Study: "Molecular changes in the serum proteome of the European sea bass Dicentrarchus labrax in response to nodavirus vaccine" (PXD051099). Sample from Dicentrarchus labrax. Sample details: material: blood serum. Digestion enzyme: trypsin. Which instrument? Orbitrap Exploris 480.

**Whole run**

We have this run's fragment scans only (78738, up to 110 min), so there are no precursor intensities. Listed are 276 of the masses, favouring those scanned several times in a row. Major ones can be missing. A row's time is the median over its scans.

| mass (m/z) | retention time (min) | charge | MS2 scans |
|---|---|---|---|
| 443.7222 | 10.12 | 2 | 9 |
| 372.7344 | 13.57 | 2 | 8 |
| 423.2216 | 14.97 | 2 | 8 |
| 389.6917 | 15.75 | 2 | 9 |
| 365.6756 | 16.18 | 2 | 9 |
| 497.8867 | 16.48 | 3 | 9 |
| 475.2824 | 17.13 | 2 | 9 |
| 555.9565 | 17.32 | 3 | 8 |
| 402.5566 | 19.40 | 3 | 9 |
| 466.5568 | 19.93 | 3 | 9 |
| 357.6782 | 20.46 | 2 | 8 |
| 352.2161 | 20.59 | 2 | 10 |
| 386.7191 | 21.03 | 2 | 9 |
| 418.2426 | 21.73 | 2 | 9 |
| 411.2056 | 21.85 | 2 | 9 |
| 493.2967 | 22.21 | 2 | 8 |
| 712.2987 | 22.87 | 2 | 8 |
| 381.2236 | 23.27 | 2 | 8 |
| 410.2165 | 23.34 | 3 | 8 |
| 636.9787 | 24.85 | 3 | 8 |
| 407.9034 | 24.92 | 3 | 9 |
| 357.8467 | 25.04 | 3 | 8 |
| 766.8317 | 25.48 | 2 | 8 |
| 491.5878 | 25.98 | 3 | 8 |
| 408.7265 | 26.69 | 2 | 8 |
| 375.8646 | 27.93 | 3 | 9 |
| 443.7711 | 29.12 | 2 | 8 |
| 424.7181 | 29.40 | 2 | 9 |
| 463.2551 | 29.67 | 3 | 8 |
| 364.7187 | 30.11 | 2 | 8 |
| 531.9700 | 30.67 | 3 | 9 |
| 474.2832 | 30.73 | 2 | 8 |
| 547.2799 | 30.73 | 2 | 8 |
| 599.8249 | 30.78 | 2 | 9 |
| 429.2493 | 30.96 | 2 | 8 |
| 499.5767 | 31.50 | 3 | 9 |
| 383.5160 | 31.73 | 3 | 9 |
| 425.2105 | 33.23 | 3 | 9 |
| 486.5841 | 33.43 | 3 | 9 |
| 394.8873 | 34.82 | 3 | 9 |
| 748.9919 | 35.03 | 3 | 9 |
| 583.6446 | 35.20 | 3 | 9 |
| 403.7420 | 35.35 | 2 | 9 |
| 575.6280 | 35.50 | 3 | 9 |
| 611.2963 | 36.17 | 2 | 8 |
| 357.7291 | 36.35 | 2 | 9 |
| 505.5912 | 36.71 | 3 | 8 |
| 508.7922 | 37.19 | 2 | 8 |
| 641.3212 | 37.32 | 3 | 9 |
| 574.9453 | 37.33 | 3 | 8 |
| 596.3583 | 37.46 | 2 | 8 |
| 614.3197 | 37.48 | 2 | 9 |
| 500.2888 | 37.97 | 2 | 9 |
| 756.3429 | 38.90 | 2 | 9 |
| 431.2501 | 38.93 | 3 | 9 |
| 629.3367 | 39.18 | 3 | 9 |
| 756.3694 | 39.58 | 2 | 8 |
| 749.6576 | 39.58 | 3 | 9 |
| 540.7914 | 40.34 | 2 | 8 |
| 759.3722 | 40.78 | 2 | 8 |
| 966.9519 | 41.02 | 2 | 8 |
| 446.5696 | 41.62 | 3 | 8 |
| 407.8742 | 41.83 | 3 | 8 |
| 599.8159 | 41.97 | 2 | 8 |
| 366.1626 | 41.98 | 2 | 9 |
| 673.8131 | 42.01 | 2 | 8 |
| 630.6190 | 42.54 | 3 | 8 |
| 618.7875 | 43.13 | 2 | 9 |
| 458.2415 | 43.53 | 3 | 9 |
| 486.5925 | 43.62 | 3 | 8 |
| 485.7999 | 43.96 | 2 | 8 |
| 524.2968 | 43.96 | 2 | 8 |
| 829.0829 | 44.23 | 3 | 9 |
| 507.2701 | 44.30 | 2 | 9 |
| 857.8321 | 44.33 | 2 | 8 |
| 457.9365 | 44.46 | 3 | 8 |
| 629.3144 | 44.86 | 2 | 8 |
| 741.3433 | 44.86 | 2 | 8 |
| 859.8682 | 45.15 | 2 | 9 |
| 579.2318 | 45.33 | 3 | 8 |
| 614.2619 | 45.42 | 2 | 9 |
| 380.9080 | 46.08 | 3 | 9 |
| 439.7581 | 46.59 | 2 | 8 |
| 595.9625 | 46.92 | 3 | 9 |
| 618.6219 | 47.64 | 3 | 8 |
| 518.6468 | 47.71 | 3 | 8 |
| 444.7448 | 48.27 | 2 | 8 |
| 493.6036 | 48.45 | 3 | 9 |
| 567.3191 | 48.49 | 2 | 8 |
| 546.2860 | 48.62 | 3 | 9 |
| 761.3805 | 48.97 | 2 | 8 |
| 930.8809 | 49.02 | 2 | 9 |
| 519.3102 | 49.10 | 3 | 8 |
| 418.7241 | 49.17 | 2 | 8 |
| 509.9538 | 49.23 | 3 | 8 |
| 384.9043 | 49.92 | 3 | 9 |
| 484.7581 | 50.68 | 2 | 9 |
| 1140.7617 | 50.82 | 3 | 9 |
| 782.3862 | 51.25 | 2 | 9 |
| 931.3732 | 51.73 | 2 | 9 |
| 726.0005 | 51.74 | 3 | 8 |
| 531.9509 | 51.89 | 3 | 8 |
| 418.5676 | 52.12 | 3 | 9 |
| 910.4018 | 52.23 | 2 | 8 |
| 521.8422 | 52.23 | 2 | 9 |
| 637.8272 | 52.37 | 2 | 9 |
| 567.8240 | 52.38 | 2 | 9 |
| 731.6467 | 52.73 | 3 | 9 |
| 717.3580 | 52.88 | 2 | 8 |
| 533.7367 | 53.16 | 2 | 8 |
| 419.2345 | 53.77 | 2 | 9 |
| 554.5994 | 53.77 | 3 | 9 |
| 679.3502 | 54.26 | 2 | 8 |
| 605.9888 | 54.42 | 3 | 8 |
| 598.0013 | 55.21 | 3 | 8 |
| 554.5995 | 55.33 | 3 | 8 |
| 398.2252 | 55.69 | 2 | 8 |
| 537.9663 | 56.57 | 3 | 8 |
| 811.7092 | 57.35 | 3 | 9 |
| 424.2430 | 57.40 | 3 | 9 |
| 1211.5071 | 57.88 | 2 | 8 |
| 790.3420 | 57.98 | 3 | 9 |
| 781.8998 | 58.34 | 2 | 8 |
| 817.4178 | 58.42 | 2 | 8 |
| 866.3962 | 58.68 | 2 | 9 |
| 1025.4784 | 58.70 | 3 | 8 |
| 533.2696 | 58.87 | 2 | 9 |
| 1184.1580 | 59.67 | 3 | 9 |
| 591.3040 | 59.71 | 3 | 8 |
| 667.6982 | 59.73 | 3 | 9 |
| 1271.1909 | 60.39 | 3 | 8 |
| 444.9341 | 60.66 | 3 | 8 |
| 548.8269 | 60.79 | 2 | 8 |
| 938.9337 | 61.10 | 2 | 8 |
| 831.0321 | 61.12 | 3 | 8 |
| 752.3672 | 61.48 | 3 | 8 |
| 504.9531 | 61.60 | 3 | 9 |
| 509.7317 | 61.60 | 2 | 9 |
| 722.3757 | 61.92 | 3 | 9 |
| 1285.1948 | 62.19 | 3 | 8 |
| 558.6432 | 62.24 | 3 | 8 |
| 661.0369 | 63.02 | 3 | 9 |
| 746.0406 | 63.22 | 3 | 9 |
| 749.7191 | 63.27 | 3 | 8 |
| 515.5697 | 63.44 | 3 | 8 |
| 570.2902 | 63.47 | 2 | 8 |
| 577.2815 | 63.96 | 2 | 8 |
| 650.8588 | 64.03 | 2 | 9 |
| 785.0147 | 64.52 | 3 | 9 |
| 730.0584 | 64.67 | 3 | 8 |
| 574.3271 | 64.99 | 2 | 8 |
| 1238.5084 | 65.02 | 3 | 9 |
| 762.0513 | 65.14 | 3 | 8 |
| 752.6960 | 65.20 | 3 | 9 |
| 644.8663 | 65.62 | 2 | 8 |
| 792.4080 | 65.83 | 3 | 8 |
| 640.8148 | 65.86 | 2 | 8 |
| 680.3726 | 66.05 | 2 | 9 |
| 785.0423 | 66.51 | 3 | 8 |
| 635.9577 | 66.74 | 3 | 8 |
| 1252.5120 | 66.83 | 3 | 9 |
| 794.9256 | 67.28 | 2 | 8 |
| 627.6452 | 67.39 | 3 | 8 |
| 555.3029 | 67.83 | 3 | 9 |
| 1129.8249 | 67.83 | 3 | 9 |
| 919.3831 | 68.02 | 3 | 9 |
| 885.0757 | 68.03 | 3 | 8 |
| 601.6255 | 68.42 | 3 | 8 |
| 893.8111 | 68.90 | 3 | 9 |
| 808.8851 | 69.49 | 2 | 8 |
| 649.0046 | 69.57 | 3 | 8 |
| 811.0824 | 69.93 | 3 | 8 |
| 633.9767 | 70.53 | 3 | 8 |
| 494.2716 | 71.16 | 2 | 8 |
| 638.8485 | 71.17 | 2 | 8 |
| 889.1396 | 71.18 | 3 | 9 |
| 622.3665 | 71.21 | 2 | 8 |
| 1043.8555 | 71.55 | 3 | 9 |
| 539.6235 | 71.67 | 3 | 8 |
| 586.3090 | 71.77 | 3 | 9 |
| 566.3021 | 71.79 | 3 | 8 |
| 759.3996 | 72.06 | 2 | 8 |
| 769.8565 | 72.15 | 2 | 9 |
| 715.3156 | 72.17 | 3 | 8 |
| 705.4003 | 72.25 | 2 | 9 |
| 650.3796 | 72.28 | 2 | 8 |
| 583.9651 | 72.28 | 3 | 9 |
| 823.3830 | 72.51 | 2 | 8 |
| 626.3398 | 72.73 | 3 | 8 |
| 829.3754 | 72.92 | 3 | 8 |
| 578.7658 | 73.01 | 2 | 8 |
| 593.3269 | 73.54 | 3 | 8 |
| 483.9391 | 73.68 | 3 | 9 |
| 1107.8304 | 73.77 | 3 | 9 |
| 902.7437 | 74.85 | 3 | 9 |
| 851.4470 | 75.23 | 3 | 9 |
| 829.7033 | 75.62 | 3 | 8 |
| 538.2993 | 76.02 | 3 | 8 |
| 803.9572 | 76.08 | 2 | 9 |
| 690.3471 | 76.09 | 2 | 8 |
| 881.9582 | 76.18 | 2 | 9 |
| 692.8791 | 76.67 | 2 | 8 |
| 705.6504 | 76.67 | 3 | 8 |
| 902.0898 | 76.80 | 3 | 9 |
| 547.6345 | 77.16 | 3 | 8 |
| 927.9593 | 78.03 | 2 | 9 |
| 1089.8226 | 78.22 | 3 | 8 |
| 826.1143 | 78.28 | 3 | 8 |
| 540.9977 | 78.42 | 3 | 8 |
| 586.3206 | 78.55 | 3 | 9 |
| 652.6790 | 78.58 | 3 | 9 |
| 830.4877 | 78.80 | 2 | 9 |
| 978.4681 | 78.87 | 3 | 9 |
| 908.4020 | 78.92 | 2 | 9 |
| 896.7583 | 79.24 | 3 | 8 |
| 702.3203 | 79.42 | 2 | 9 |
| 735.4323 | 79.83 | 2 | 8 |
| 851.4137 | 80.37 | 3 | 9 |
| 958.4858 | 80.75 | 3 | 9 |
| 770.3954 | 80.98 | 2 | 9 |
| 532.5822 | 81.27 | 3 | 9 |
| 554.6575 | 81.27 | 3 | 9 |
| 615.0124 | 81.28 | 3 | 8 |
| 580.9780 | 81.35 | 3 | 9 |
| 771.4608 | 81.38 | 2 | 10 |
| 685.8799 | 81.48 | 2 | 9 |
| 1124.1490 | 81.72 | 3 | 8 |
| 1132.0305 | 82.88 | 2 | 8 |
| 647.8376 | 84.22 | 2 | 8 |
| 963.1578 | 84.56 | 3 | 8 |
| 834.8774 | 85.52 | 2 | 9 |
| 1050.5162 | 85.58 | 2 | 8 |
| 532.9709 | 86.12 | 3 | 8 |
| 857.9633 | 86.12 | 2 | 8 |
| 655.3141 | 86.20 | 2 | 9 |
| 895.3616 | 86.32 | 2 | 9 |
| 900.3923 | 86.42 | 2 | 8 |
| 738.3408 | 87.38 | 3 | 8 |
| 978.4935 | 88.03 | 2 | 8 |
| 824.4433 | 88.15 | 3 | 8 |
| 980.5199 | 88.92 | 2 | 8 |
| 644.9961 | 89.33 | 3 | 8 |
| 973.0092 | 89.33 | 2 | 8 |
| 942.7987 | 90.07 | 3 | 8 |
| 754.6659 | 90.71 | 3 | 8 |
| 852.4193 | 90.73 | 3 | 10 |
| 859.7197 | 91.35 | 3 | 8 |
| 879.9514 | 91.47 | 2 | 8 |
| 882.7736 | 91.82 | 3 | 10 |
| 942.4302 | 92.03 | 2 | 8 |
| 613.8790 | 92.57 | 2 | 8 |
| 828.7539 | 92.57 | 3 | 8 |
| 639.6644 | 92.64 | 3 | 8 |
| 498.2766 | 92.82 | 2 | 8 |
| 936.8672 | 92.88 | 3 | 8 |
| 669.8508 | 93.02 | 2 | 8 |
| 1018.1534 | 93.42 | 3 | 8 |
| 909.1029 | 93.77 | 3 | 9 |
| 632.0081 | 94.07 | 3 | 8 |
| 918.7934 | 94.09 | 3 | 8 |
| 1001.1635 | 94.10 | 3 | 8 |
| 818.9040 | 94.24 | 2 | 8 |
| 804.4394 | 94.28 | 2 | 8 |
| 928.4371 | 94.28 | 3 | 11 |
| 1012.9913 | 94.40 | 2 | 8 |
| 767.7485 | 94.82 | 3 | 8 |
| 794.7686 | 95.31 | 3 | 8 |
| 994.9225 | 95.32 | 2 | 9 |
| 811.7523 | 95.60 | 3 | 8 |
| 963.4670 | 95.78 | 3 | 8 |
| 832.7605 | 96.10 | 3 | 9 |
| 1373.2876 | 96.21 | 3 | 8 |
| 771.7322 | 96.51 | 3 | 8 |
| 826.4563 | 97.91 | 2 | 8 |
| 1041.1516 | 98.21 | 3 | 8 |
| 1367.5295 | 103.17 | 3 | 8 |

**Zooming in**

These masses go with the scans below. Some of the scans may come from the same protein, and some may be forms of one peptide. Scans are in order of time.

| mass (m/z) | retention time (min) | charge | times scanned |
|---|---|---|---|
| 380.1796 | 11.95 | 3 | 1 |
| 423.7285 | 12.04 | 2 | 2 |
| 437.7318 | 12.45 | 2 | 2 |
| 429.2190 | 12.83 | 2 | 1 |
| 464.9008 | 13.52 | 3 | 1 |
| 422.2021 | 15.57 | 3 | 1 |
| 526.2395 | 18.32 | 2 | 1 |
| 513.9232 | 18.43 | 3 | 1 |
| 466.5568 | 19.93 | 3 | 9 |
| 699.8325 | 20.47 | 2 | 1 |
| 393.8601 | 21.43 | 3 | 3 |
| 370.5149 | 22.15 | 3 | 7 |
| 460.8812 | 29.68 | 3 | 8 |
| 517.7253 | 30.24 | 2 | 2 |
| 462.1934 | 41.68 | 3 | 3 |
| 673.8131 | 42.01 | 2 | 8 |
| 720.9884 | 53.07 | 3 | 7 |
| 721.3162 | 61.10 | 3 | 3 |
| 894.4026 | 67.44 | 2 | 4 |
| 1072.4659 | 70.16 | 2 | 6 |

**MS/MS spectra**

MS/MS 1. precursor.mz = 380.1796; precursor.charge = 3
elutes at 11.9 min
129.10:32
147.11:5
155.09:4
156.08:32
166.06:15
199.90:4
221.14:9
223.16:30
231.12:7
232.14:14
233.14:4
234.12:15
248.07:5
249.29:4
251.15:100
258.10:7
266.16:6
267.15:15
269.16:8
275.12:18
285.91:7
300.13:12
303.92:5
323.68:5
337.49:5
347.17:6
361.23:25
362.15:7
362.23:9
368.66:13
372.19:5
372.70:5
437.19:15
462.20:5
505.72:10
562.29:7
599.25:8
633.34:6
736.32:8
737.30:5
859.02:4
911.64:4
Labelled peaks:
- 232.14: y2
- 266.16: b2
- 300.13: y5++
- 337.49: y8+++
- 347.17: y3
- 368.66: y6++
- 437.19: y7++
- 462.20: y4
- 505.72: y8++
- 599.25: y5
- 736.32: y6
Assignment: KHHHHDN[Deamidated]GR, 0.99
From: trypsin (A0A8C4NXA2)

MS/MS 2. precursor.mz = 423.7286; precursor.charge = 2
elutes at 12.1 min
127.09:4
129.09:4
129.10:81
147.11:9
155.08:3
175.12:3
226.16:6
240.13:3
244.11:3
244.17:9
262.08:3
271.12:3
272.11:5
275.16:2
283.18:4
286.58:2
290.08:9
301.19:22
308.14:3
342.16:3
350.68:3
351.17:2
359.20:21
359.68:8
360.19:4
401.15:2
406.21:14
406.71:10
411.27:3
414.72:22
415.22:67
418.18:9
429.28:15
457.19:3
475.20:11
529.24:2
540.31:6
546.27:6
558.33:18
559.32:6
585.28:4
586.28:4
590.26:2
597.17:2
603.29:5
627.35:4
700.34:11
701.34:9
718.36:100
Labelled peaks:
- 127.09: GP-CO internal
- 129.10: y1-H2O
- 147.11: y1
- 155.08: GP internal
- 226.16: y2-H2O
- 244.17: y2
- 271.12: b2-H2O
- 272.11: b2-NH3
- 283.18: y3-H2O
- 290.08: C[Carbamidomethyl]E internal
- 301.19: y3
- 342.16: b6-NH3++
- 350.68: b6++
- 351.17: y6-NH3++
- 359.68: y6++
- 401.15: b3-NH3
- 411.27: y4-H2O
- 414.72: p-H2O++
- 415.22: p-NH3++
- 418.18: b3
- 429.28: y4
- 475.20: C[Carbamidomethyl]EKG internal
- 529.24: b4-NH3
- 540.31: y5-H2O
- 546.27: b4
- 558.33: y5
- 585.28: b5-H2O
- 603.29: b5
- 700.34: b6
- 701.34: y6-NH3
- 718.36: y6
Assignment: KC[Carbamidomethyl]EKGPK, 0.99
From: trypsin (A0A8C4NXA2)

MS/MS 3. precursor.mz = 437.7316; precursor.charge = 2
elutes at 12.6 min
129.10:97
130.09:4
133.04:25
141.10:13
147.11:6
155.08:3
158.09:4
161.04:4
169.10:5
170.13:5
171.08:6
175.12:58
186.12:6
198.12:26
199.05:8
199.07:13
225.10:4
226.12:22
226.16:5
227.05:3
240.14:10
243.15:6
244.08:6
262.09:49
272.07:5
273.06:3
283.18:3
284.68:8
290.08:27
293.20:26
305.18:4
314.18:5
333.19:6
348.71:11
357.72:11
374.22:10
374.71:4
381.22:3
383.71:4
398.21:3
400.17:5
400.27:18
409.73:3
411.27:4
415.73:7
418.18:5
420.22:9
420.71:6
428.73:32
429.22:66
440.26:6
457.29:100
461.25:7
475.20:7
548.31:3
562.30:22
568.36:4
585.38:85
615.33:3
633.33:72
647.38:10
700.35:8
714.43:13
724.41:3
Labelled peaks:
- 133.04: a1
- 155.08: GP internal
- 158.09: y1-NH3
- 175.12: y1
- 186.12: KG internal
- 226.16: PK internal
- 262.09: a2
- 272.07: b2-H2O
- 283.18: KGP internal
- 284.68: y5-NH3++
- 290.08: b2
- 293.20: y5++
- 348.71: y6-H2O++
- 357.72: y6++
- 400.17: b3-H2O
- 400.27: y3
- 411.27: KGPK internal
- 418.18: b3
- 428.73: p-H2O++
- 429.22: p-NH3++
- 440.26: y4-NH3
- 457.29: y4
- 475.20: b4
- 568.36: y5-NH3
- 585.38: y5
- 700.35: b6
- 714.43: y6
Assignment: C[Carbamidomethyl]EKGPKR, 0.99
From: trypsin (A0A8C4NXA2)

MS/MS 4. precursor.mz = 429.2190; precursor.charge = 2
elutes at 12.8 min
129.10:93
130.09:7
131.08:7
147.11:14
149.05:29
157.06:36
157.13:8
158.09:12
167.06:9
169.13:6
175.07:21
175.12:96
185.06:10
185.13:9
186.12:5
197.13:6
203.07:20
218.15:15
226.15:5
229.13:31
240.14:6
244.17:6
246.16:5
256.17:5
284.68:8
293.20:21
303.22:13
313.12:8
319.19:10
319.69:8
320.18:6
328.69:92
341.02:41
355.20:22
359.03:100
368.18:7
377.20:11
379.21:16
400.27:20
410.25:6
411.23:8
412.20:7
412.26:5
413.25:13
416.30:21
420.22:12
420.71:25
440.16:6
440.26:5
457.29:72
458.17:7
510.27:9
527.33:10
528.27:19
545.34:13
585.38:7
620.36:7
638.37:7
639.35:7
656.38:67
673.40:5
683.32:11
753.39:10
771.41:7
Compared with scan 3, the neutral mass is about 17.03 Da lighter. The peaks in common include that scan's y1, y3, y4, y5 and y5++. Shifted by that mass: that scan's b4 to 458.17, b6 to 683.32.
Labelled peaks:
- 158.09: y1-NH3
- 175.12: y1
- 284.68: y5-NH3++
- 293.20: y5++
- 303.22: y2
- 400.27: y3
- 420.22: p-H2O++
- 420.71: p-NH3++
- 440.16: b4-H2O
- 440.26: y4-NH3
- 457.29: y4
- 458.17: b4
- 585.38: y5
- 683.32: b6
Assignment: C[Pyro-carbamidomethyl]EKGPKR, 0.75
From: trypsin (A0A8C4NXA2), if the peptide is right

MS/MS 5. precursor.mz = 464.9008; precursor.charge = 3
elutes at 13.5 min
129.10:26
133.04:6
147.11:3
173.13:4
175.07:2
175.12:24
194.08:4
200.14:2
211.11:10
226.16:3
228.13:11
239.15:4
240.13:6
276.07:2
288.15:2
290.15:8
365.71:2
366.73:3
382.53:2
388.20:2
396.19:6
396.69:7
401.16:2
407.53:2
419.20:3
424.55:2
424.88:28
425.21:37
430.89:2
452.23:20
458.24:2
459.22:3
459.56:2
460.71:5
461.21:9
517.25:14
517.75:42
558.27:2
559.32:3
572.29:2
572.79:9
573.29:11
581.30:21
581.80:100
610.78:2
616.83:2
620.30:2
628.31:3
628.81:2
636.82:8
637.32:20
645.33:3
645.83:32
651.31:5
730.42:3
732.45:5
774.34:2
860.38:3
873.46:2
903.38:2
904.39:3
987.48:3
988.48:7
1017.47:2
Labelled peaks:
- 129.10: y1-H2O
- 133.04: a1
- 147.11: y1
- 276.07: b2
- 366.73: y6++
- 559.32: y9++
- 616.83: y10++
- 732.45: y6
Assignment: C[Carbamidomethyl]DC[Carbamidomethyl]PKPFKGRK, 0.90
From: trypsin (A0A8C4NXA2)

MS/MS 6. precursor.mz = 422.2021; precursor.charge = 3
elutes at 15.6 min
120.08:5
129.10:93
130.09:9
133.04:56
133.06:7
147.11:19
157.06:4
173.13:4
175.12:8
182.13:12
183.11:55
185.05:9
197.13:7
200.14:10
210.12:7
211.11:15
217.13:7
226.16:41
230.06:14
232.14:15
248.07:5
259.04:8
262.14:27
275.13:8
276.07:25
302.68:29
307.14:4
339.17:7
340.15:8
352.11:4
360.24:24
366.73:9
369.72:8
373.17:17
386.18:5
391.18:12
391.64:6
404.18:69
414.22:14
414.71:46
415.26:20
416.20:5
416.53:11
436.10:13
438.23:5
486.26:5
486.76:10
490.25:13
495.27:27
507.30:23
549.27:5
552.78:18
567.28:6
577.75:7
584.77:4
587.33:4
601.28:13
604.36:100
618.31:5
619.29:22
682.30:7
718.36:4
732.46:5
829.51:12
Compared with scan 5, this peptide measures about 128.10 Da lighter. Shared peaks include scan 5's b2. Shifted by that mass, divided by the ion's charge: that scan's y6 to 604.36 (y5 here), y6++ to 302.68 (y5++ here), y9++ to 495.27 (y8++ here), y10++ to 552.78 (y9++ here).
Labelled peaks:
- 120.08: imm F
- 133.04: a1
- 175.12: y1
- 232.14: y2
- 248.07: a2
- 276.07: b2
- 302.68: y5++
- 360.24: y3
- 366.73: y6++
- 386.18: C[Carbamidomethyl]PK internal
- 415.26: y7++
- 416.20: p-H2O+++
- 416.53: p-NH3+++
- 436.10: b3
- 486.76: y8-NH3++
- 495.27: y8++
- 507.30: y4
- 552.78: y9++
- 587.33: y5-NH3
- 604.36: y5
- 732.46: y6
- 829.51: y7
Assignment: C[Carbamidomethyl]DC[Carbamidomethyl]PKPFKGR, 0.99
From: trypsin (A0A8C4NXA2)

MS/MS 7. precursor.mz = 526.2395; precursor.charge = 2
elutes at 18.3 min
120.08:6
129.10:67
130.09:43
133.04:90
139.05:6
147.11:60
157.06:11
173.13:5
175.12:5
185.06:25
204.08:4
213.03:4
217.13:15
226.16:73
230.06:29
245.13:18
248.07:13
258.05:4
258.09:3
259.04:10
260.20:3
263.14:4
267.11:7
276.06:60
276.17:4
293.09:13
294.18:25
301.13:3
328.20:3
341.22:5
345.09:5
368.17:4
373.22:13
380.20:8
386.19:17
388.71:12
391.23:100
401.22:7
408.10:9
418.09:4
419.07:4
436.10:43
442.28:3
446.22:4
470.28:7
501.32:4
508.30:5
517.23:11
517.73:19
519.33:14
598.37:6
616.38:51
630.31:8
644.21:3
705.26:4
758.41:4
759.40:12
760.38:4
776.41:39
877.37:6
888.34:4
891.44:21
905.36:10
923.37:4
Against scan 6, the neutral mass is about 213.12 Da lighter. Recurring here: that scan's b2 and b3. Moved by the same mass: scan 6's y3 to 147.11 (y1 here), y4 to 294.18 (y2 here), y5 to 391.23 (y3 here), y6 to 519.33 (y4 here), y7 to 616.38 (y5 here).
Labelled peaks:
- 120.08: imm F
- 129.10: y1-H2O
- 130.09: y1-NH3
- 133.04: a1
- 147.11: y1
- 217.13: PF-CO internal
- 226.16: PK internal
- 245.13: PF internal
- 248.07: a2
- 258.05: b2-H2O
- 258.09: C[Carbamidomethyl]P internal
- 276.06: b2
- 276.17: y2-H2O
- 294.18: y2
- 373.22: y3-H2O
- 380.20: y6-NH3++
- 386.19: C[Carbamidomethyl]PK internal
- 388.71: y6++
- 391.23: y3
- 408.10: a3
- 418.09: b3-H2O
- 436.10: b3
- 446.22: y7++
- 470.28: PKPF internal
- 501.32: y4-H2O
- 517.23: p-H2O++
- 517.73: p-NH3++
- 519.33: y4
- 616.38: y5
- 644.21: b5-NH3
- 776.41: y6
- 877.37: a7
- 888.34: b7-NH3
- 891.44: y7
- 905.36: b7
Assignment: C[Carbamidomethyl]DC[Carbamidomethyl]PKPFK, 0.99
From: trypsin (A0A8C4NXA2)

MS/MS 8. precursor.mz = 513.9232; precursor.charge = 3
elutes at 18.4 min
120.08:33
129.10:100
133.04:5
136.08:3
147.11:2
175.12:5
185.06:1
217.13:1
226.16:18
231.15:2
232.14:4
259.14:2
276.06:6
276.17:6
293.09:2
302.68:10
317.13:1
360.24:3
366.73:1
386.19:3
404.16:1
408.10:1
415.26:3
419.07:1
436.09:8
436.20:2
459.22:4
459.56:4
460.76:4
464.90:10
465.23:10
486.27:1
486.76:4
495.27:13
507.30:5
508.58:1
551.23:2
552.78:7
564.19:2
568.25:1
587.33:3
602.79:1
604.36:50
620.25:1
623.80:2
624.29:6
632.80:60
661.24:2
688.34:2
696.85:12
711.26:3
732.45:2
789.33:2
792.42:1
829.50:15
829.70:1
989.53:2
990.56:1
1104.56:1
Compared with scan 6, the neutral mass is about 275.16 Da heavier. Recurring here: that scan's y5, y5++, y6, y6++, y7, y7++, y8++ and y9++. Moved by the same mass: scan 6's b2 to 551.23 (b4 here), b3 to 711.26 (b5 here).
Labelled peaks:
- 120.08: imm F
- 133.04: imm C(cam)
- 175.12: y1
- 226.16: PK internal
- 232.14: y2
- 259.14: b2-NH3
- 276.06: C[Carbamidomethyl]D internal
- 276.17: b2
- 302.68: y5++
- 360.24: y3
- 366.73: y6++
- 404.16: KC[Carbamidomethyl]D internal
- 415.26: y7++
- 436.09: C[Carbamidomethyl]DC[Carbamidomethyl] internal
- 436.20: b3
- 464.90: y11+++
- 465.23: y11+++ M+1
- 486.76: y8-NH3++
- 495.27: y8++
- 507.30: y4
- 551.23: b4
- 552.78: y9++
- 564.19: KC[Carbamidomethyl]DC[Carbamidomethyl] internal
- 587.33: y5-NH3
- 604.36: y5
- 623.80: y10-H2O++
- 624.29: y10-NH3++
- 632.80: y10++
- 688.34: y11-NH3++
- 696.85: y11++
- 711.26: b5
- 732.45: y6
- 829.50: y7
- 989.53: y8
- 1104.56: y9
Assignment: FKC[Carbamidomethyl]DC[Carbamidomethyl]PKPFKGR, 0.99
From: trypsin (A0A8C4NXA2)

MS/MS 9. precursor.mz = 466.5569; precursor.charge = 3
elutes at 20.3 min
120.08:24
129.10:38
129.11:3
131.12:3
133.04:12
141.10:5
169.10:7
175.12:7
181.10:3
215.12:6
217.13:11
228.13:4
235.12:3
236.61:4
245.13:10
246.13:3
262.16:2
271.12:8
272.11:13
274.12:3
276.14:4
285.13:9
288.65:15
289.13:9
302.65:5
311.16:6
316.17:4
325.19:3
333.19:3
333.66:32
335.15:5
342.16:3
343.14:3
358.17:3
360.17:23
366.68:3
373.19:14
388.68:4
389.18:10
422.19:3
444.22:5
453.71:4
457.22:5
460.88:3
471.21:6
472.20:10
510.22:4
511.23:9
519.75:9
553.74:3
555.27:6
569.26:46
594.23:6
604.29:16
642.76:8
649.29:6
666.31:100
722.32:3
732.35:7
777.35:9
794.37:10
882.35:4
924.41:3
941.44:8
Labelled peaks:
- 120.08: imm F
- 129.11: imm R
- 133.04: a1
- 141.10: AP-CO internal
- 169.10: AP internal
- 175.12: y1
- 217.13: PF-CO internal
- 235.12: PH internal
- 236.61: y3++
- 245.13: PF internal
- 271.12: b2-H2O
- 272.11: b2-NH3
- 276.14: FQ internal
- 285.13: y4++
- 289.13: b2
- 302.65: b5++
- 316.17: APF internal
- 333.66: y5++
- 335.15: y2
- 342.16: b3-H2O
- 343.14: b3-NH3
- 358.17: b6-NH3++
- 360.17: b3
- 366.68: b6++
- 373.19: PFQ internal
- 389.18: y6-NH3++
- 444.22: APFQ internal
- 457.22: b4
- 460.88: p-NH3+++
- 511.23: y8-NH3++
- 519.75: y8++
- 555.27: y9++
- 569.26: y4
- 604.29: b5
- 649.29: y5-NH3
- 666.31: y5
- 732.35: b6
- 777.35: y6-NH3
- 794.37: y6
- 924.41: y7-NH3
- 941.44: y7
Assignment: C[Carbamidomethyl]KAPFQPPHC[Carbamidomethyl]R, 0.99
From: trypsin (A0A8C4NXA2)

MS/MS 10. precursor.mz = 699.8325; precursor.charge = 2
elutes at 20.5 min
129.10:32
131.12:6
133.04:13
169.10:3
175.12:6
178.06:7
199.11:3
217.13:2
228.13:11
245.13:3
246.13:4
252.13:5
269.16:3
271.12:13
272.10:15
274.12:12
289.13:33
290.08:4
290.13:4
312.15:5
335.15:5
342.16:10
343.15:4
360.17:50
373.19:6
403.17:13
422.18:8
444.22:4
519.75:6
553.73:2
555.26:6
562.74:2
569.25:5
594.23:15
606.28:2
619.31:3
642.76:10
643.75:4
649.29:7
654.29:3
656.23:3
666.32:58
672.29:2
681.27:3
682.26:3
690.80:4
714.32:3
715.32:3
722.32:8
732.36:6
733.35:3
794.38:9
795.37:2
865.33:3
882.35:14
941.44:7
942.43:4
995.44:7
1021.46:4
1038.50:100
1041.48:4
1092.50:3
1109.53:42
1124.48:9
Labelled peaks:
- 133.04: a1
- 169.10: AP internal
- 175.12: y1
- 217.13: PF-CO internal
- 245.13: PF internal
- 271.12: b2-H2O
- 272.10: b2-NH3
- 289.13: b2
- 335.15: y2
- 342.16: b3-H2O
- 343.15: b3-NH3
- 360.17: b3
- 373.19: PFQ internal
- 519.75: y8++
- 555.26: y9++
- 569.25: y4
- 619.31: y10++
- 649.29: y5-NH3
- 666.32: y5
- 715.32: b6-NH3
- 732.36: b6
- 794.38: y6
- 941.44: y7
- 1021.46: y8-NH3
- 1038.50: y8
- 1092.50: y9-NH3
- 1109.53: y9
Assignment: C[Carbamidomethyl]KAPFQPPHC[Carbamidomethyl]R selected as M+1, 0.99
From: trypsin (A0A8C4NXA2)

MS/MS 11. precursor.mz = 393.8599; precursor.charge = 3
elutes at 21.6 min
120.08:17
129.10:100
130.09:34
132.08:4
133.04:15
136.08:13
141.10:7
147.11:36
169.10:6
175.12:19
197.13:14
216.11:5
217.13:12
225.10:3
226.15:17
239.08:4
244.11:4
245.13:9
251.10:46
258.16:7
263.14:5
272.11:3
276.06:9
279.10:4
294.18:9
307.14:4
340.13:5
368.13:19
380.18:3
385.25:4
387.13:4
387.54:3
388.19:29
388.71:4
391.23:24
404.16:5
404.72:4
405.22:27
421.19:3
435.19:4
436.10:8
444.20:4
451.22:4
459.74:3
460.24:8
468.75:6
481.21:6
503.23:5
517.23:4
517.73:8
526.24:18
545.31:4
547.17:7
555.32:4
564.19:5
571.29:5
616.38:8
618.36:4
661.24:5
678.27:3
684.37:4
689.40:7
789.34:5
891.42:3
Compared with scan 7, this peptide measures about 128.09 Da heavier. Recurring here: that scan's y1, y2, y3, y5 and y6++. Moved by the same mass: that scan's b2 to 404.16 (b3 here), b3 to 564.19 (b4 here).
Labelled peaks:
- 120.08: imm F
- 129.10: y1-H2O
- 130.09: y1-NH3
- 133.04: imm C(cam)
- 147.11: y1
- 272.11: b2-NH3
- 294.18: y2
- 387.13: b3-NH3
- 388.19: p-NH3+++
- 388.71: y6++
- 391.23: y3
- 404.16: b3
- 435.19: b7-NH3++
- 436.10: C[Carbamidomethyl]DC[Carbamidomethyl] internal
- 517.23: b8++
- 517.73: y8-NH3++
- 526.24: y8++
- 547.17: b4-NH3
- 564.19: b4
- 616.38: y5
- 661.24: b5
- 789.34: b6
Assignment: KC[Carbamidomethyl]DC[Carbamidomethyl]PKPFK, 0.99
From: trypsin (A0A8C4NXA2)

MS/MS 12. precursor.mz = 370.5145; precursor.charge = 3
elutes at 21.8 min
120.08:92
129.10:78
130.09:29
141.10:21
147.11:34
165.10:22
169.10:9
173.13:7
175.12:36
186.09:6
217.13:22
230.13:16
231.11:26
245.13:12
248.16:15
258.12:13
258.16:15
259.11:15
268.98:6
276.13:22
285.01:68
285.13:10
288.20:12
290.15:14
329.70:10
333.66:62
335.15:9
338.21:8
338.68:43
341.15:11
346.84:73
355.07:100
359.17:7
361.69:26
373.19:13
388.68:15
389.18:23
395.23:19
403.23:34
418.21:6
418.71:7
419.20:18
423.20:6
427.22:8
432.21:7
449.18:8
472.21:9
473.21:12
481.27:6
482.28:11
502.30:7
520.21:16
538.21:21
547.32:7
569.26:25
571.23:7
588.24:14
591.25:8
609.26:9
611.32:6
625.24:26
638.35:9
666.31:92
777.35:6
Compared with scan 9, this peptide measures about 288.13 Da lighter. Shared peaks include that scan's y1, y2, y4, y4++, y5 and y5++. Shifted by that mass: that scan's b4 to 169.10 (b2 here).
Labelled peaks:
- 120.08: imm F
- 141.10: a2
- 169.10: b2
- 175.12: y1
- 285.13: y4++
- 333.66: y5++
- 335.15: y2
- 346.84: y8+++
- 373.19: PFQ internal
- 389.18: y6-NH3++
- 472.21: y3
- 569.26: y4
- 666.31: y5
- 777.35: y6-NH3
Assignment: APFQPPHC[Carbamidomethyl]R, 0.99
From: trypsin (A0A8C4NXA2)

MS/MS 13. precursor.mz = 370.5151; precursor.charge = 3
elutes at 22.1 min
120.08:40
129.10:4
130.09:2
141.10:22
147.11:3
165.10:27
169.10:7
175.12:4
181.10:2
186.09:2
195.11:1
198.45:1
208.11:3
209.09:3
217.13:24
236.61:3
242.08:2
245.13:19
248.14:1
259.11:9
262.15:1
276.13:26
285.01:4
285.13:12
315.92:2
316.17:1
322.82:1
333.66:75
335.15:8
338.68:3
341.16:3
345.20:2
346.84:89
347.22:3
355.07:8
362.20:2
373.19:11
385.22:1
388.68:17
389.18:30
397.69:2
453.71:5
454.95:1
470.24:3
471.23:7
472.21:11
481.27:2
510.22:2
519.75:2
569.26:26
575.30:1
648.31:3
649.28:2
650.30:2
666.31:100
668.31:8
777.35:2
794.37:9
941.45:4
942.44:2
The same precursor as scan 12 and at about the same time. Shared peaks include that scan's y1, y2, y3, y4, y4++, y5, y5++ and y8+++.
Labelled peaks:
- 120.08: imm F
- 141.10: a2
- 169.10: b2
- 175.12: y1
- 195.11: PP internal
- 217.13: PF-CO internal
- 236.61: y3++
- 245.13: PF internal
- 248.14: FQ-CO internal
- 276.13: FQ internal
- 285.13: y4++
- 316.17: b3
- 333.66: y5++
- 335.15: y2
- 346.84: y8+++
- 373.19: PFQ internal
- 389.18: y6-NH3++
- 397.69: y6++
- 470.24: PFQP internal
- 471.23: y7++
- 472.21: y3
- 519.75: y8++
- 569.26: y4
- 649.28: y5-NH3
- 666.31: y5
- 777.35: y6-NH3
- 794.37: y6
- 941.45: y7
Assignment: APFQPPHC[Carbamidomethyl]R, 0.99
From: trypsin (A0A8C4NXA2)

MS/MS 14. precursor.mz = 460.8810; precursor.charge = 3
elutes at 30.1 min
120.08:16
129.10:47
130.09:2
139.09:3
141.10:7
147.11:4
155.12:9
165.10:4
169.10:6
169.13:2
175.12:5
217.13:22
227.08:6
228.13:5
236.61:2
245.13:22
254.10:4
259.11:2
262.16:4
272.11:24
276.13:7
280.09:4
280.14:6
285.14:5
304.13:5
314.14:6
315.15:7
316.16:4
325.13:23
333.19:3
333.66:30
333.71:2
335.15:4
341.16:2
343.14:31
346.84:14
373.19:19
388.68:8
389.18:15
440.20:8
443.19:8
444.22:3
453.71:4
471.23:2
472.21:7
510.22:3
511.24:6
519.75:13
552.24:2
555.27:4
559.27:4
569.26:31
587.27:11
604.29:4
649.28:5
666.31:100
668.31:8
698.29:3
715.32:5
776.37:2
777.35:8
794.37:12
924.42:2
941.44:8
Compared with scan 9, this peptide measures about 17.03 Da lighter. The peaks in common include scan 9's y4, y4++, y5, y5++, y6, y7, y8++ and y9++. Moved by the same mass: that scan's b2 to 272.11, b3 to 343.14, b4 to 440.20, b5 to 587.27, b6 to 715.32.
Labelled peaks:
- 120.08: imm F
- 141.10: AP-CO internal
- 169.10: AP internal
- 175.12: y1
- 217.13: PF-CO internal
- 236.61: y3++
- 245.13: PF internal
- 254.10: b2-H2O
- 272.11: b2
- 276.13: FQ internal
- 285.14: y4++
- 315.15: a3
- 316.16: APF internal
- 325.13: b3-H2O
- 333.66: y5++
- 335.15: y2
- 343.14: b3
- 346.84: y8+++
- 373.19: PFQ internal
- 389.18: y6-NH3++
- 440.20: b4
- 444.22: APFQ internal
- 471.23: y7++
- 472.21: y3
- 511.24: y8-NH3++
- 519.75: y8++
- 552.24: y4-NH3
- 555.27: y9++
- 559.27: a5
- 569.26: y4
- 587.27: b5
- 649.28: y5-NH3
- 666.31: y5
- 698.29: b6-NH3
- 715.32: b6
- 777.35: y6-NH3
- 794.37: y6
- 924.42: y7-NH3
- 941.44: y7
Assignment: C[Pyro-carbamidomethyl]KAPFQPPHC[Carbamidomethyl]R, 0.75
From: trypsin (A0A8C4NXA2), if the peptide is right

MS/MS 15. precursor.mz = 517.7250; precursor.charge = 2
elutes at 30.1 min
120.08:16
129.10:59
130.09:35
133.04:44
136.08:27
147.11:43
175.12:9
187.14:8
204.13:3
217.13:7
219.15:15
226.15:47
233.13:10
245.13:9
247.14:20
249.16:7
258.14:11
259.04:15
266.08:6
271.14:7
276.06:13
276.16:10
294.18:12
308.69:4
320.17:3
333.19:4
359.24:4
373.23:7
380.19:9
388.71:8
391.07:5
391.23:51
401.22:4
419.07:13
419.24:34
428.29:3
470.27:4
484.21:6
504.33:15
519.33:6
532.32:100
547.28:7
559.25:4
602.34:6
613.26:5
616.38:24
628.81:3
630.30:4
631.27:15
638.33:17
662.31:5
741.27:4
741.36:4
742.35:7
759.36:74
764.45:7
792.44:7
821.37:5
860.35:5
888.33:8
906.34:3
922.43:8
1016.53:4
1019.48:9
Against scan 7, the neutral mass is about 17.03 Da lighter. Shared peaks include that scan's y1, y2, y3, y4, y5 and y6++. Moved by the same mass: scan 7's b2 to 259.04, b3 to 419.07, b7 to 888.33.
Labelled peaks:
- 120.08: imm F
- 129.10: y1-H2O
- 130.09: y1-NH3
- 133.04: imm C(cam)
- 147.11: y1
- 259.04: b2
- 294.18: y2
- 308.69: y5++
- 373.23: y3-H2O
- 388.71: y6++
- 391.07: a3
- 391.23: y3
- 419.07: b3
- 470.27: PKPF internal
- 519.33: y4
- 616.38: y5
- 741.27: b6
- 860.35: a7
- 888.33: b7
Assignment: C[Pyro-carbamidomethyl]DC[Carbamidomethyl]PKPFK, 0.75
From: trypsin (A0A8C4NXA2), if the peptide is right

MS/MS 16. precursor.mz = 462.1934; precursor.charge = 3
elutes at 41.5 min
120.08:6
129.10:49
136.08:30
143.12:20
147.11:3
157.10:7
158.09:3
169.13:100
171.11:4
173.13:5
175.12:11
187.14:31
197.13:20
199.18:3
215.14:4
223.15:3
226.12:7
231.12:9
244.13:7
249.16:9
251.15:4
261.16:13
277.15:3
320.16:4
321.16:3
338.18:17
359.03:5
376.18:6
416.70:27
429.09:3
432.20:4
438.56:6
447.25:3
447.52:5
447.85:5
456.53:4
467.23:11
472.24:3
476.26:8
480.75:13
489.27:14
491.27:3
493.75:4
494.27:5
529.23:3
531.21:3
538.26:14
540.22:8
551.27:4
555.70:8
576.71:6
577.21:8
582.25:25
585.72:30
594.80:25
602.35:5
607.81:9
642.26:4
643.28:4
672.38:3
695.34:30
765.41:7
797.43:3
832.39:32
Labelled peaks: no assignments
Assignment: no reliable match

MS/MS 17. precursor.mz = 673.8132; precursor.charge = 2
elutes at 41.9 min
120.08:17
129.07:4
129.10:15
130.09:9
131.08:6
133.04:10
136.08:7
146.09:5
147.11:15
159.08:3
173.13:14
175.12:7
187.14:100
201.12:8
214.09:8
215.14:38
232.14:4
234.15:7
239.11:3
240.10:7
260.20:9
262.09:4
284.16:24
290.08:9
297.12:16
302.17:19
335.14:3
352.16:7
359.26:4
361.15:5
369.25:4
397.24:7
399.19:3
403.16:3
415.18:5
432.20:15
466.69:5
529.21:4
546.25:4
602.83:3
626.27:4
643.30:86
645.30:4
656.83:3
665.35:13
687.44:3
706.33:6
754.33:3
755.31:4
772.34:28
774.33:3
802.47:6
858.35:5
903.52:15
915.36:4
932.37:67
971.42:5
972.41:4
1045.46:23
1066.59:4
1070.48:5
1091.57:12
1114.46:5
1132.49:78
Labelled peaks:
- 133.04: imm C(cam)
- 173.13: LS-CO internal
- 175.12: y1
- 187.14: a2
- 201.12: LS internal
- 215.14: b2
- 262.09: C[Carbamidomethyl]E-CO internal
- 284.16: b3-H2O
- 290.08: C[Carbamidomethyl]E internal
- 302.17: b3
- 361.15: SLC[Carbamidomethyl] internal
- 397.24: b4-H2O
- 403.16: LC[Carbamidomethyl]E internal
- 415.18: y3-NH3
- 432.20: y3
- 466.69: y7++
- 546.25: y4
- 626.27: y5-NH3
- 643.30: y5
- 754.33: y6-H2O
- 755.31: y6-NH3
- 772.34: y6
- 932.37: y7
- 1045.46: y8
- 1132.49: y9
Assignment: TLSLC[Carbamidomethyl]EPNPC[Carbamidomethyl]R, 0.99
From: trypsin (A0A8C4NXA2)
Apparently also in the isolation window: QQGMTDTNIVIK, 2+, precursor 674.35. Ions: y1 147.11, y2 260.20, y3 359.26, y6 687.44, y7 802.47, y8 903.52, y10 1091.57

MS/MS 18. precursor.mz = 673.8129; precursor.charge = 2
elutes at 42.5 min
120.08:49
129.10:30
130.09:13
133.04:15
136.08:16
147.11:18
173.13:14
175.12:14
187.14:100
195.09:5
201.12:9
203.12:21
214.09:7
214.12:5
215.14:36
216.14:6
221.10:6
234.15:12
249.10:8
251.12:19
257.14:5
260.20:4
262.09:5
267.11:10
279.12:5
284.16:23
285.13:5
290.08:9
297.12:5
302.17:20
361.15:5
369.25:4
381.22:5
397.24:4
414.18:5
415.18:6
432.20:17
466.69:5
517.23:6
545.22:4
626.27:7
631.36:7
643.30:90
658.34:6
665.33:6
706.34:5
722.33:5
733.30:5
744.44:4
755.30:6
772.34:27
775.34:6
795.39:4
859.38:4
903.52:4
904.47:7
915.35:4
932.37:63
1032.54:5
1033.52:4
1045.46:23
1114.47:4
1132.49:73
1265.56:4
Same precursor as scan 17. The peaks in common include that scan's y1, y3, y5, y6, y7, y7++, y8 and y9.
Labelled peaks:
- 133.04: imm C(cam)
- 173.13: LS-CO internal
- 175.12: y1
- 187.14: a2
- 201.12: LS internal
- 215.14: b2
- 262.09: C[Carbamidomethyl]E-CO internal
- 284.16: b3-H2O
- 290.08: C[Carbamidomethyl]E internal
- 302.17: b3
- 361.15: SLC[Carbamidomethyl] internal
- 397.24: b4-H2O
- 415.18: y3-NH3
- 432.20: y3
- 466.69: y7++
- 626.27: y5-NH3
- 643.30: y5
- 772.34: y6
- 915.35: y7-NH3
- 932.37: y7
- 1045.46: y8
- 1114.47: y9-H2O
- 1132.49: y9
Assignment: TLSLC[Carbamidomethyl]EPNPC[Carbamidomethyl]R, 0.99
From: trypsin (A0A8C4NXA2)

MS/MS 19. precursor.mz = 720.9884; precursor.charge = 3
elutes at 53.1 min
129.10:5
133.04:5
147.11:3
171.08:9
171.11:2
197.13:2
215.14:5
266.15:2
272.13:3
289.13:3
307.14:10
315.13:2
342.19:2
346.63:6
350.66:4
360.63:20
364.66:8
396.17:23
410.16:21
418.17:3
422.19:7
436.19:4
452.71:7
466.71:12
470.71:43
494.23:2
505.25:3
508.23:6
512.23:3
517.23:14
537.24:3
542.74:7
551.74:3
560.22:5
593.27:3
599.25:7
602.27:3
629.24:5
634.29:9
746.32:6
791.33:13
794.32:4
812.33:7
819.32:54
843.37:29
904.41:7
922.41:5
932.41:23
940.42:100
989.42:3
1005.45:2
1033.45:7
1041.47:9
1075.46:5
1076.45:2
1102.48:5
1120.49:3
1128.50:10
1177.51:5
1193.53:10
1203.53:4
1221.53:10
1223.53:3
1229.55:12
Labelled peaks:
- 129.10: y1-H2O
- 133.04: a1
- 147.11: y1
- 197.13: LT-H2O internal
- 215.14: LT internal
- 289.13: y2-H2O
- 307.14: y2
- 360.63: b6++
- 364.66: y5-H2O++
- 410.16: b7++
- 418.17: y3-H2O
- 422.19: y6++
- 436.19: y3
- 466.71: b8++
- 470.71: y7++
- 505.25: PPFY internal
- 508.23: b9-H2O++
- 512.23: y8-H2O++
- 517.23: b9++
- 537.24: PFYE internal
- 551.74: b10-H2O++
- 560.22: b5
- 599.25: y4
- 602.27: b11-H2O++
- 634.29: PPFYE internal
- 746.32: y5
- 791.33: a7
- 794.32: PPFYEC[Carbamidomethyl] internal
- 819.32: b7
- 843.37: y6
- 904.41: a8
- 922.41: y7-H2O
- 932.41: b8
- 940.42: y7
- 1005.45: a9
- 1033.45: b9
- 1041.47: y8
- 1102.48: b10-H2O
- 1120.49: b10
- 1128.50: y9
- 1193.53: a11
- 1203.53: b11-H2O
- 1221.53: b11
- 1229.55: y10
Assignment: C[Carbamidomethyl]GRGEC[Carbamidomethyl]VLTSTPPFYEC[Carbamidomethyl]K, 0.99
From: trypsin (A0A8C4NXA2)

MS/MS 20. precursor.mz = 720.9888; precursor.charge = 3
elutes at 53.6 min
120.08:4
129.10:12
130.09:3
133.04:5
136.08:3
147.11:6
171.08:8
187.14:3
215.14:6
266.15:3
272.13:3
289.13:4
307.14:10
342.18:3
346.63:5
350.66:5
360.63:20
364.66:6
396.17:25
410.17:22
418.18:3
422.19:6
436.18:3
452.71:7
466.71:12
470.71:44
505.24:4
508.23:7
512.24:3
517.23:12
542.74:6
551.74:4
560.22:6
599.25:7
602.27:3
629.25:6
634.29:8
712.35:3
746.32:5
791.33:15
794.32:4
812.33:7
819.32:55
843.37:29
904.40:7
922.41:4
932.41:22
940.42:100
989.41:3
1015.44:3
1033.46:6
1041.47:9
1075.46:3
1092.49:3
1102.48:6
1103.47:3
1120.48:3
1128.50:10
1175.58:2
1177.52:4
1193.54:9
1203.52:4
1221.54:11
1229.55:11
Same precursor as scan 19. Shared peaks include scan 19's y5, y6, y6++, y7, y7++, y8, y9 and y10.
Labelled peaks:
- 120.08: imm F
- 129.10: y1-H2O
- 130.09: y1-NH3
- 133.04: a1
- 136.08: imm Y
- 147.11: y1
- 187.14: LT-CO internal
- 215.14: LT internal
- 289.13: y2-H2O
- 307.14: y2
- 342.18: PPF internal
- 360.63: b6++
- 364.66: y5-H2O++
- 410.17: b7++
- 418.18: y3-H2O
- 422.19: y6++
- 436.18: y3
- 466.71: b8++
- 470.71: y7++
- 505.24: PPFY internal
- 508.23: b9-H2O++
- 512.24: y8-H2O++
- 517.23: b9++
- 551.74: b10-H2O++
- 560.22: b5
- 599.25: y4
- 602.27: b11-H2O++
- 634.29: PPFYE internal
- 712.35: y12-H2O++
- 746.32: y5
- 791.33: a7
- 794.32: PPFYEC[Carbamidomethyl] internal
- 819.32: b7
- 843.37: y6
- 922.41: y7-H2O
- 932.41: b8
- 940.42: y7
- 1015.44: b9-H2O
- 1033.46: b9
- 1041.47: y8
- 1092.49: a10
- 1102.48: b10-H2O
- 1103.47: b10-NH3
- 1120.48: b10
- 1128.50: y9
- 1193.54: a11
- 1203.52: b11-H2O
- 1221.54: b11
- 1229.55: y10
Assignment: C[Carbamidomethyl]GRGEC[Carbamidomethyl]VLTSTPPFYEC[Carbamidomethyl]K, 0.99
From: trypsin (A0A8C4NXA2)

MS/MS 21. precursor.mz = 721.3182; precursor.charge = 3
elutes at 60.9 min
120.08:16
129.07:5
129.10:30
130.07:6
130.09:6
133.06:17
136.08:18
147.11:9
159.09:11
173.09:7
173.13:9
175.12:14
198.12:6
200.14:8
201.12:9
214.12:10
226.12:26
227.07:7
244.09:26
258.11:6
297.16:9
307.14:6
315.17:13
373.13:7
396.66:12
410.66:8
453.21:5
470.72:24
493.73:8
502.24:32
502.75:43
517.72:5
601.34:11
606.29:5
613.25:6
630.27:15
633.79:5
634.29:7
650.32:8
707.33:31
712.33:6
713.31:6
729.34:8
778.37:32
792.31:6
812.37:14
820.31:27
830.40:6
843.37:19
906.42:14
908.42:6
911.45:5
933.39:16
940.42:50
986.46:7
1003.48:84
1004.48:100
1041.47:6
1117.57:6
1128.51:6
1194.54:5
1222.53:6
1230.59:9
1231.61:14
Labelled peaks:
- 120.08: imm F
- 129.10: y1-H2O
- 130.09: y1-NH3
- 136.08: imm Y
- 147.11: y1
- 307.14: y2
- 410.66: b7++
- 470.72: y7++
- 517.72: b9++
- 792.31: a7
- 820.31: b7
- 843.37: y6
- 933.39: b8
- 940.42: y7
- 1041.47: y8
- 1128.51: y9
- 1222.53: b11
Assignment: C[Carbamidomethyl]GR[Deamidated]GEC[Carbamidomethyl]VLTSTPPFYEC[Carbamidomethyl]K, 0.25
From: trypsin (A0A8C4NXA2), if the peptide is right

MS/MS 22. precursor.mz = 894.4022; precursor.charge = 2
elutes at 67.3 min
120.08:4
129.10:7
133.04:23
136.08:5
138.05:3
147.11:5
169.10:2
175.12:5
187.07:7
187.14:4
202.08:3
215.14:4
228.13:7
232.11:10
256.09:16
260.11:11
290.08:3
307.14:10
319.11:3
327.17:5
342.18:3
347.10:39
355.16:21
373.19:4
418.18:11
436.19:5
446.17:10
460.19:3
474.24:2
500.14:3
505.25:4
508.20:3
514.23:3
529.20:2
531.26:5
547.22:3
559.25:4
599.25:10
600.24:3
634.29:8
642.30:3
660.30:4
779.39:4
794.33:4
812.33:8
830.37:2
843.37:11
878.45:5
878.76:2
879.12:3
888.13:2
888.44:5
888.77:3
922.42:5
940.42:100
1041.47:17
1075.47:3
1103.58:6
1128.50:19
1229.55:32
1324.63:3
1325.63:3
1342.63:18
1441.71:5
Compared with scan 19, the neutral mass is about 373.15 Da lighter. The peaks in common include scan 19's y2, y3, y4, y6, y7, y8, y9 and y10. Moved by the same mass: that scan's b5 to 187.07 (b2 here), b7 to 446.17 (b4 here), b8 to 559.25 (b5 here), b9 to 660.30 (b6 here).
Labelled peaks:
- 120.08: imm F
- 129.10: y1-H2O
- 133.04: imm C(cam)
- 136.08: imm Y
- 147.11: y1
- 187.07: b2
- 187.14: LT-CO internal
- 215.14: LT internal
- 232.11: C[Carbamidomethyl]V-CO internal
- 260.11: C[Carbamidomethyl]V internal
- 290.08: EC[Carbamidomethyl] internal
- 307.14: y2
- 319.11: a3
- 342.18: PPF internal
- 347.10: b3
- 373.19: C[Carbamidomethyl]VL internal
- 418.18: y3-H2O
- 436.19: y3
- 446.17: b4
- 474.24: C[Carbamidomethyl]VLT internal
- 505.25: PPFY internal
- 531.26: a5
- 559.25: b5
- 599.25: y4
- 634.29: PPFYE internal
- 642.30: b6-H2O
- 660.30: b6
- 830.37: b8-H2O
- 843.37: y6
- 922.42: y7-H2O
- 940.42: y7
- 1041.47: y8
- 1128.50: y9
- 1229.55: y10
- 1324.63: y11-H2O
- 1325.63: y11-H2O M+1
- 1342.63: y11
- 1441.71: y12
Assignment: GEC[Carbamidomethyl]VLTSTPPFYEC[Carbamidomethyl]K, 0.99
From: trypsin (A0A8C4NXA2)

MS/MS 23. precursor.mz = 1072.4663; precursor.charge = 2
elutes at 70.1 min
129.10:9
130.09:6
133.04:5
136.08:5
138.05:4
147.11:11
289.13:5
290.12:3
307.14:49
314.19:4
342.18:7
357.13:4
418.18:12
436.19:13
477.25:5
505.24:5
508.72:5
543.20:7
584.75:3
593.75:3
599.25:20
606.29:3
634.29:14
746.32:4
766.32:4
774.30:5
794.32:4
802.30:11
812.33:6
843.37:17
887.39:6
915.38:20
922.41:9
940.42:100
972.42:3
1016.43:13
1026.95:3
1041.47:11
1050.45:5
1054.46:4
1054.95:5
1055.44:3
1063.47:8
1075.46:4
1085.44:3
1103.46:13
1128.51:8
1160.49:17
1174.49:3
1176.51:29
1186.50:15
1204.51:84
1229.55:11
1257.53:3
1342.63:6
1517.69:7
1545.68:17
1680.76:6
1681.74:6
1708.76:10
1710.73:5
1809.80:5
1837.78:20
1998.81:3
Compared with scan 19, this peptide measures about 17.03 Da lighter. Recurring here: that scan's y3, y4, y5, y6, y7, y8, y9 and y10. Moved by the same mass, divided by the ion's charge: that scan's b5 to 543.20, b7 to 802.30, b8 to 915.38, b9 to 1016.43, b9++ to 508.72.
Labelled peaks:
- 129.10: y1-H2O
- 130.09: y1-NH3
- 133.04: imm C(cam)
- 136.08: imm Y
- 147.11: y1
- 289.13: y2-H2O
- 290.12: y2-NH3
- 307.14: y2
- 342.18: PPF internal
- 357.13: b3
- 418.18: y3-H2O
- 436.19: y3
- 505.24: PPFY internal
- 508.72: b9++
- 543.20: b5
- 593.75: b11-H2O++
- 599.25: y4
- 634.29: PPFYE internal
- 746.32: y5
- 774.30: a7
- 794.32: PPFYEC[Carbamidomethyl] internal
- 802.30: b7
- 843.37: y6
- 887.39: a8
- 915.38: b8
- 922.41: y7-H2O
- 940.42: y7
- 1016.43: b9
- 1041.47: y8
- 1063.47: p-H2O++
- 1075.46: a10
- 1085.44: b10-H2O
- 1103.46: b10
- 1128.51: y9
- 1176.51: a11
- 1186.50: b11-H2O
- 1204.51: b11
- 1229.55: y10
- 1342.63: y11
- 1517.69: a14
- 1545.68: b14
- 1708.76: b15
- 1837.78: b16
Assignment: C[Pyro-carbamidomethyl]GRGEC[Carbamidomethyl]VLTSTPPFYEC[Carbamidomethyl]K, 0.70
From: trypsin (A0A8C4NXA2), if the peptide is right

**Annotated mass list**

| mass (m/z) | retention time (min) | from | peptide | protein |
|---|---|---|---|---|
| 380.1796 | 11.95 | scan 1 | KHHHHDN[Deamidated]GR | trypsin (A0A8C4NXA2) |
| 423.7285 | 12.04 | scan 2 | KC[Carbamidomethyl]EKGPK | trypsin (A0A8C4NXA2) |
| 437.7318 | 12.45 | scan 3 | C[Carbamidomethyl]EKGPKR | trypsin (A0A8C4NXA2) |
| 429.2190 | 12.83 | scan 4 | C[Pyro-carbamidomethyl]EKGPKR (uncertain) | trypsin (A0A8C4NXA2), if the peptide is right |
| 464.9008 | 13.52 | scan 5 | C[Carbamidomethyl]DC[Carbamidomethyl]PKPFKGRK | trypsin (A0A8C4NXA2) |
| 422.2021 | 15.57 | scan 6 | C[Carbamidomethyl]DC[Carbamidomethyl]PKPFKGR | trypsin (A0A8C4NXA2) |
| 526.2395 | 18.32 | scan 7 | C[Carbamidomethyl]DC[Carbamidomethyl]PKPFK | trypsin (A0A8C4NXA2) |
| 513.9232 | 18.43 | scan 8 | FKC[Carbamidomethyl]DC[Carbamidomethyl]PKPFKGR | trypsin (A0A8C4NXA2) |
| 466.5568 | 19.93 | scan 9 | C[Carbamidomethyl]KAPFQPPHC[Carbamidomethyl]R | trypsin (A0A8C4NXA2) |
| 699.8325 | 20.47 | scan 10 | C[Carbamidomethyl]KAPFQPPHC[Carbamidomethyl]R selected as M+1 | trypsin (A0A8C4NXA2) |
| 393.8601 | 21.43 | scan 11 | KC[Carbamidomethyl]DC[Carbamidomethyl]PKPFK | trypsin (A0A8C4NXA2) |
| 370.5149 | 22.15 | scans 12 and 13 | APFQPPHC[Carbamidomethyl]R | trypsin (A0A8C4NXA2) |
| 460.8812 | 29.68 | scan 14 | C[Pyro-carbamidomethyl]KAPFQPPHC[Carbamidomethyl]R (uncertain) | trypsin (A0A8C4NXA2), if the peptide is right |
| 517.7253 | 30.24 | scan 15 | C[Pyro-carbamidomethyl]DC[Carbamidomethyl]PKPFK (uncertain) | trypsin (A0A8C4NXA2), if the peptide is right |
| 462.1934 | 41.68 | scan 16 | unknown | - |
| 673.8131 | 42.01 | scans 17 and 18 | TLSLC[Carbamidomethyl]EPNPC[Carbamidomethyl]R | trypsin (A0A8C4NXA2) |
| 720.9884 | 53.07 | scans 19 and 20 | C[Carbamidomethyl]GRGEC[Carbamidomethyl]VLTSTPPFYEC[Carbamidomethyl]K | trypsin (A0A8C4NXA2) |
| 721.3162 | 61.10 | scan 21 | C[Carbamidomethyl]GR[Deamidated]GEC[Carbamidomethyl]VLTSTPPFYEC[Carbamidomethyl]K (only a guess) | trypsin (A0A8C4NXA2), if the peptide is right |
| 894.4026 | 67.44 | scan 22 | GEC[Carbamidomethyl]VLTSTPPFYEC[Carbamidomethyl]K | trypsin (A0A8C4NXA2) |
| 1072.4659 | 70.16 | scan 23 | C[Pyro-carbamidomethyl]GRGEC[Carbamidomethyl]VLTSTPPFYEC[Carbamidomethyl]K (uncertain) | trypsin (A0A8C4NXA2), if the peptide is right |

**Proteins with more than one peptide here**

- Scans 1, 2, 3, 5, 6, 7, 8, 9, 10, 11, 12, 13, 17, 18, 19, 20 and 22: 13 peptides of trypsin (A0A8C4NXA2). These scans cover residues 8-16, 85-104 and 110-149 of its 579 residues. Scans 4, 14, 15, 21 and 23 may belong here too.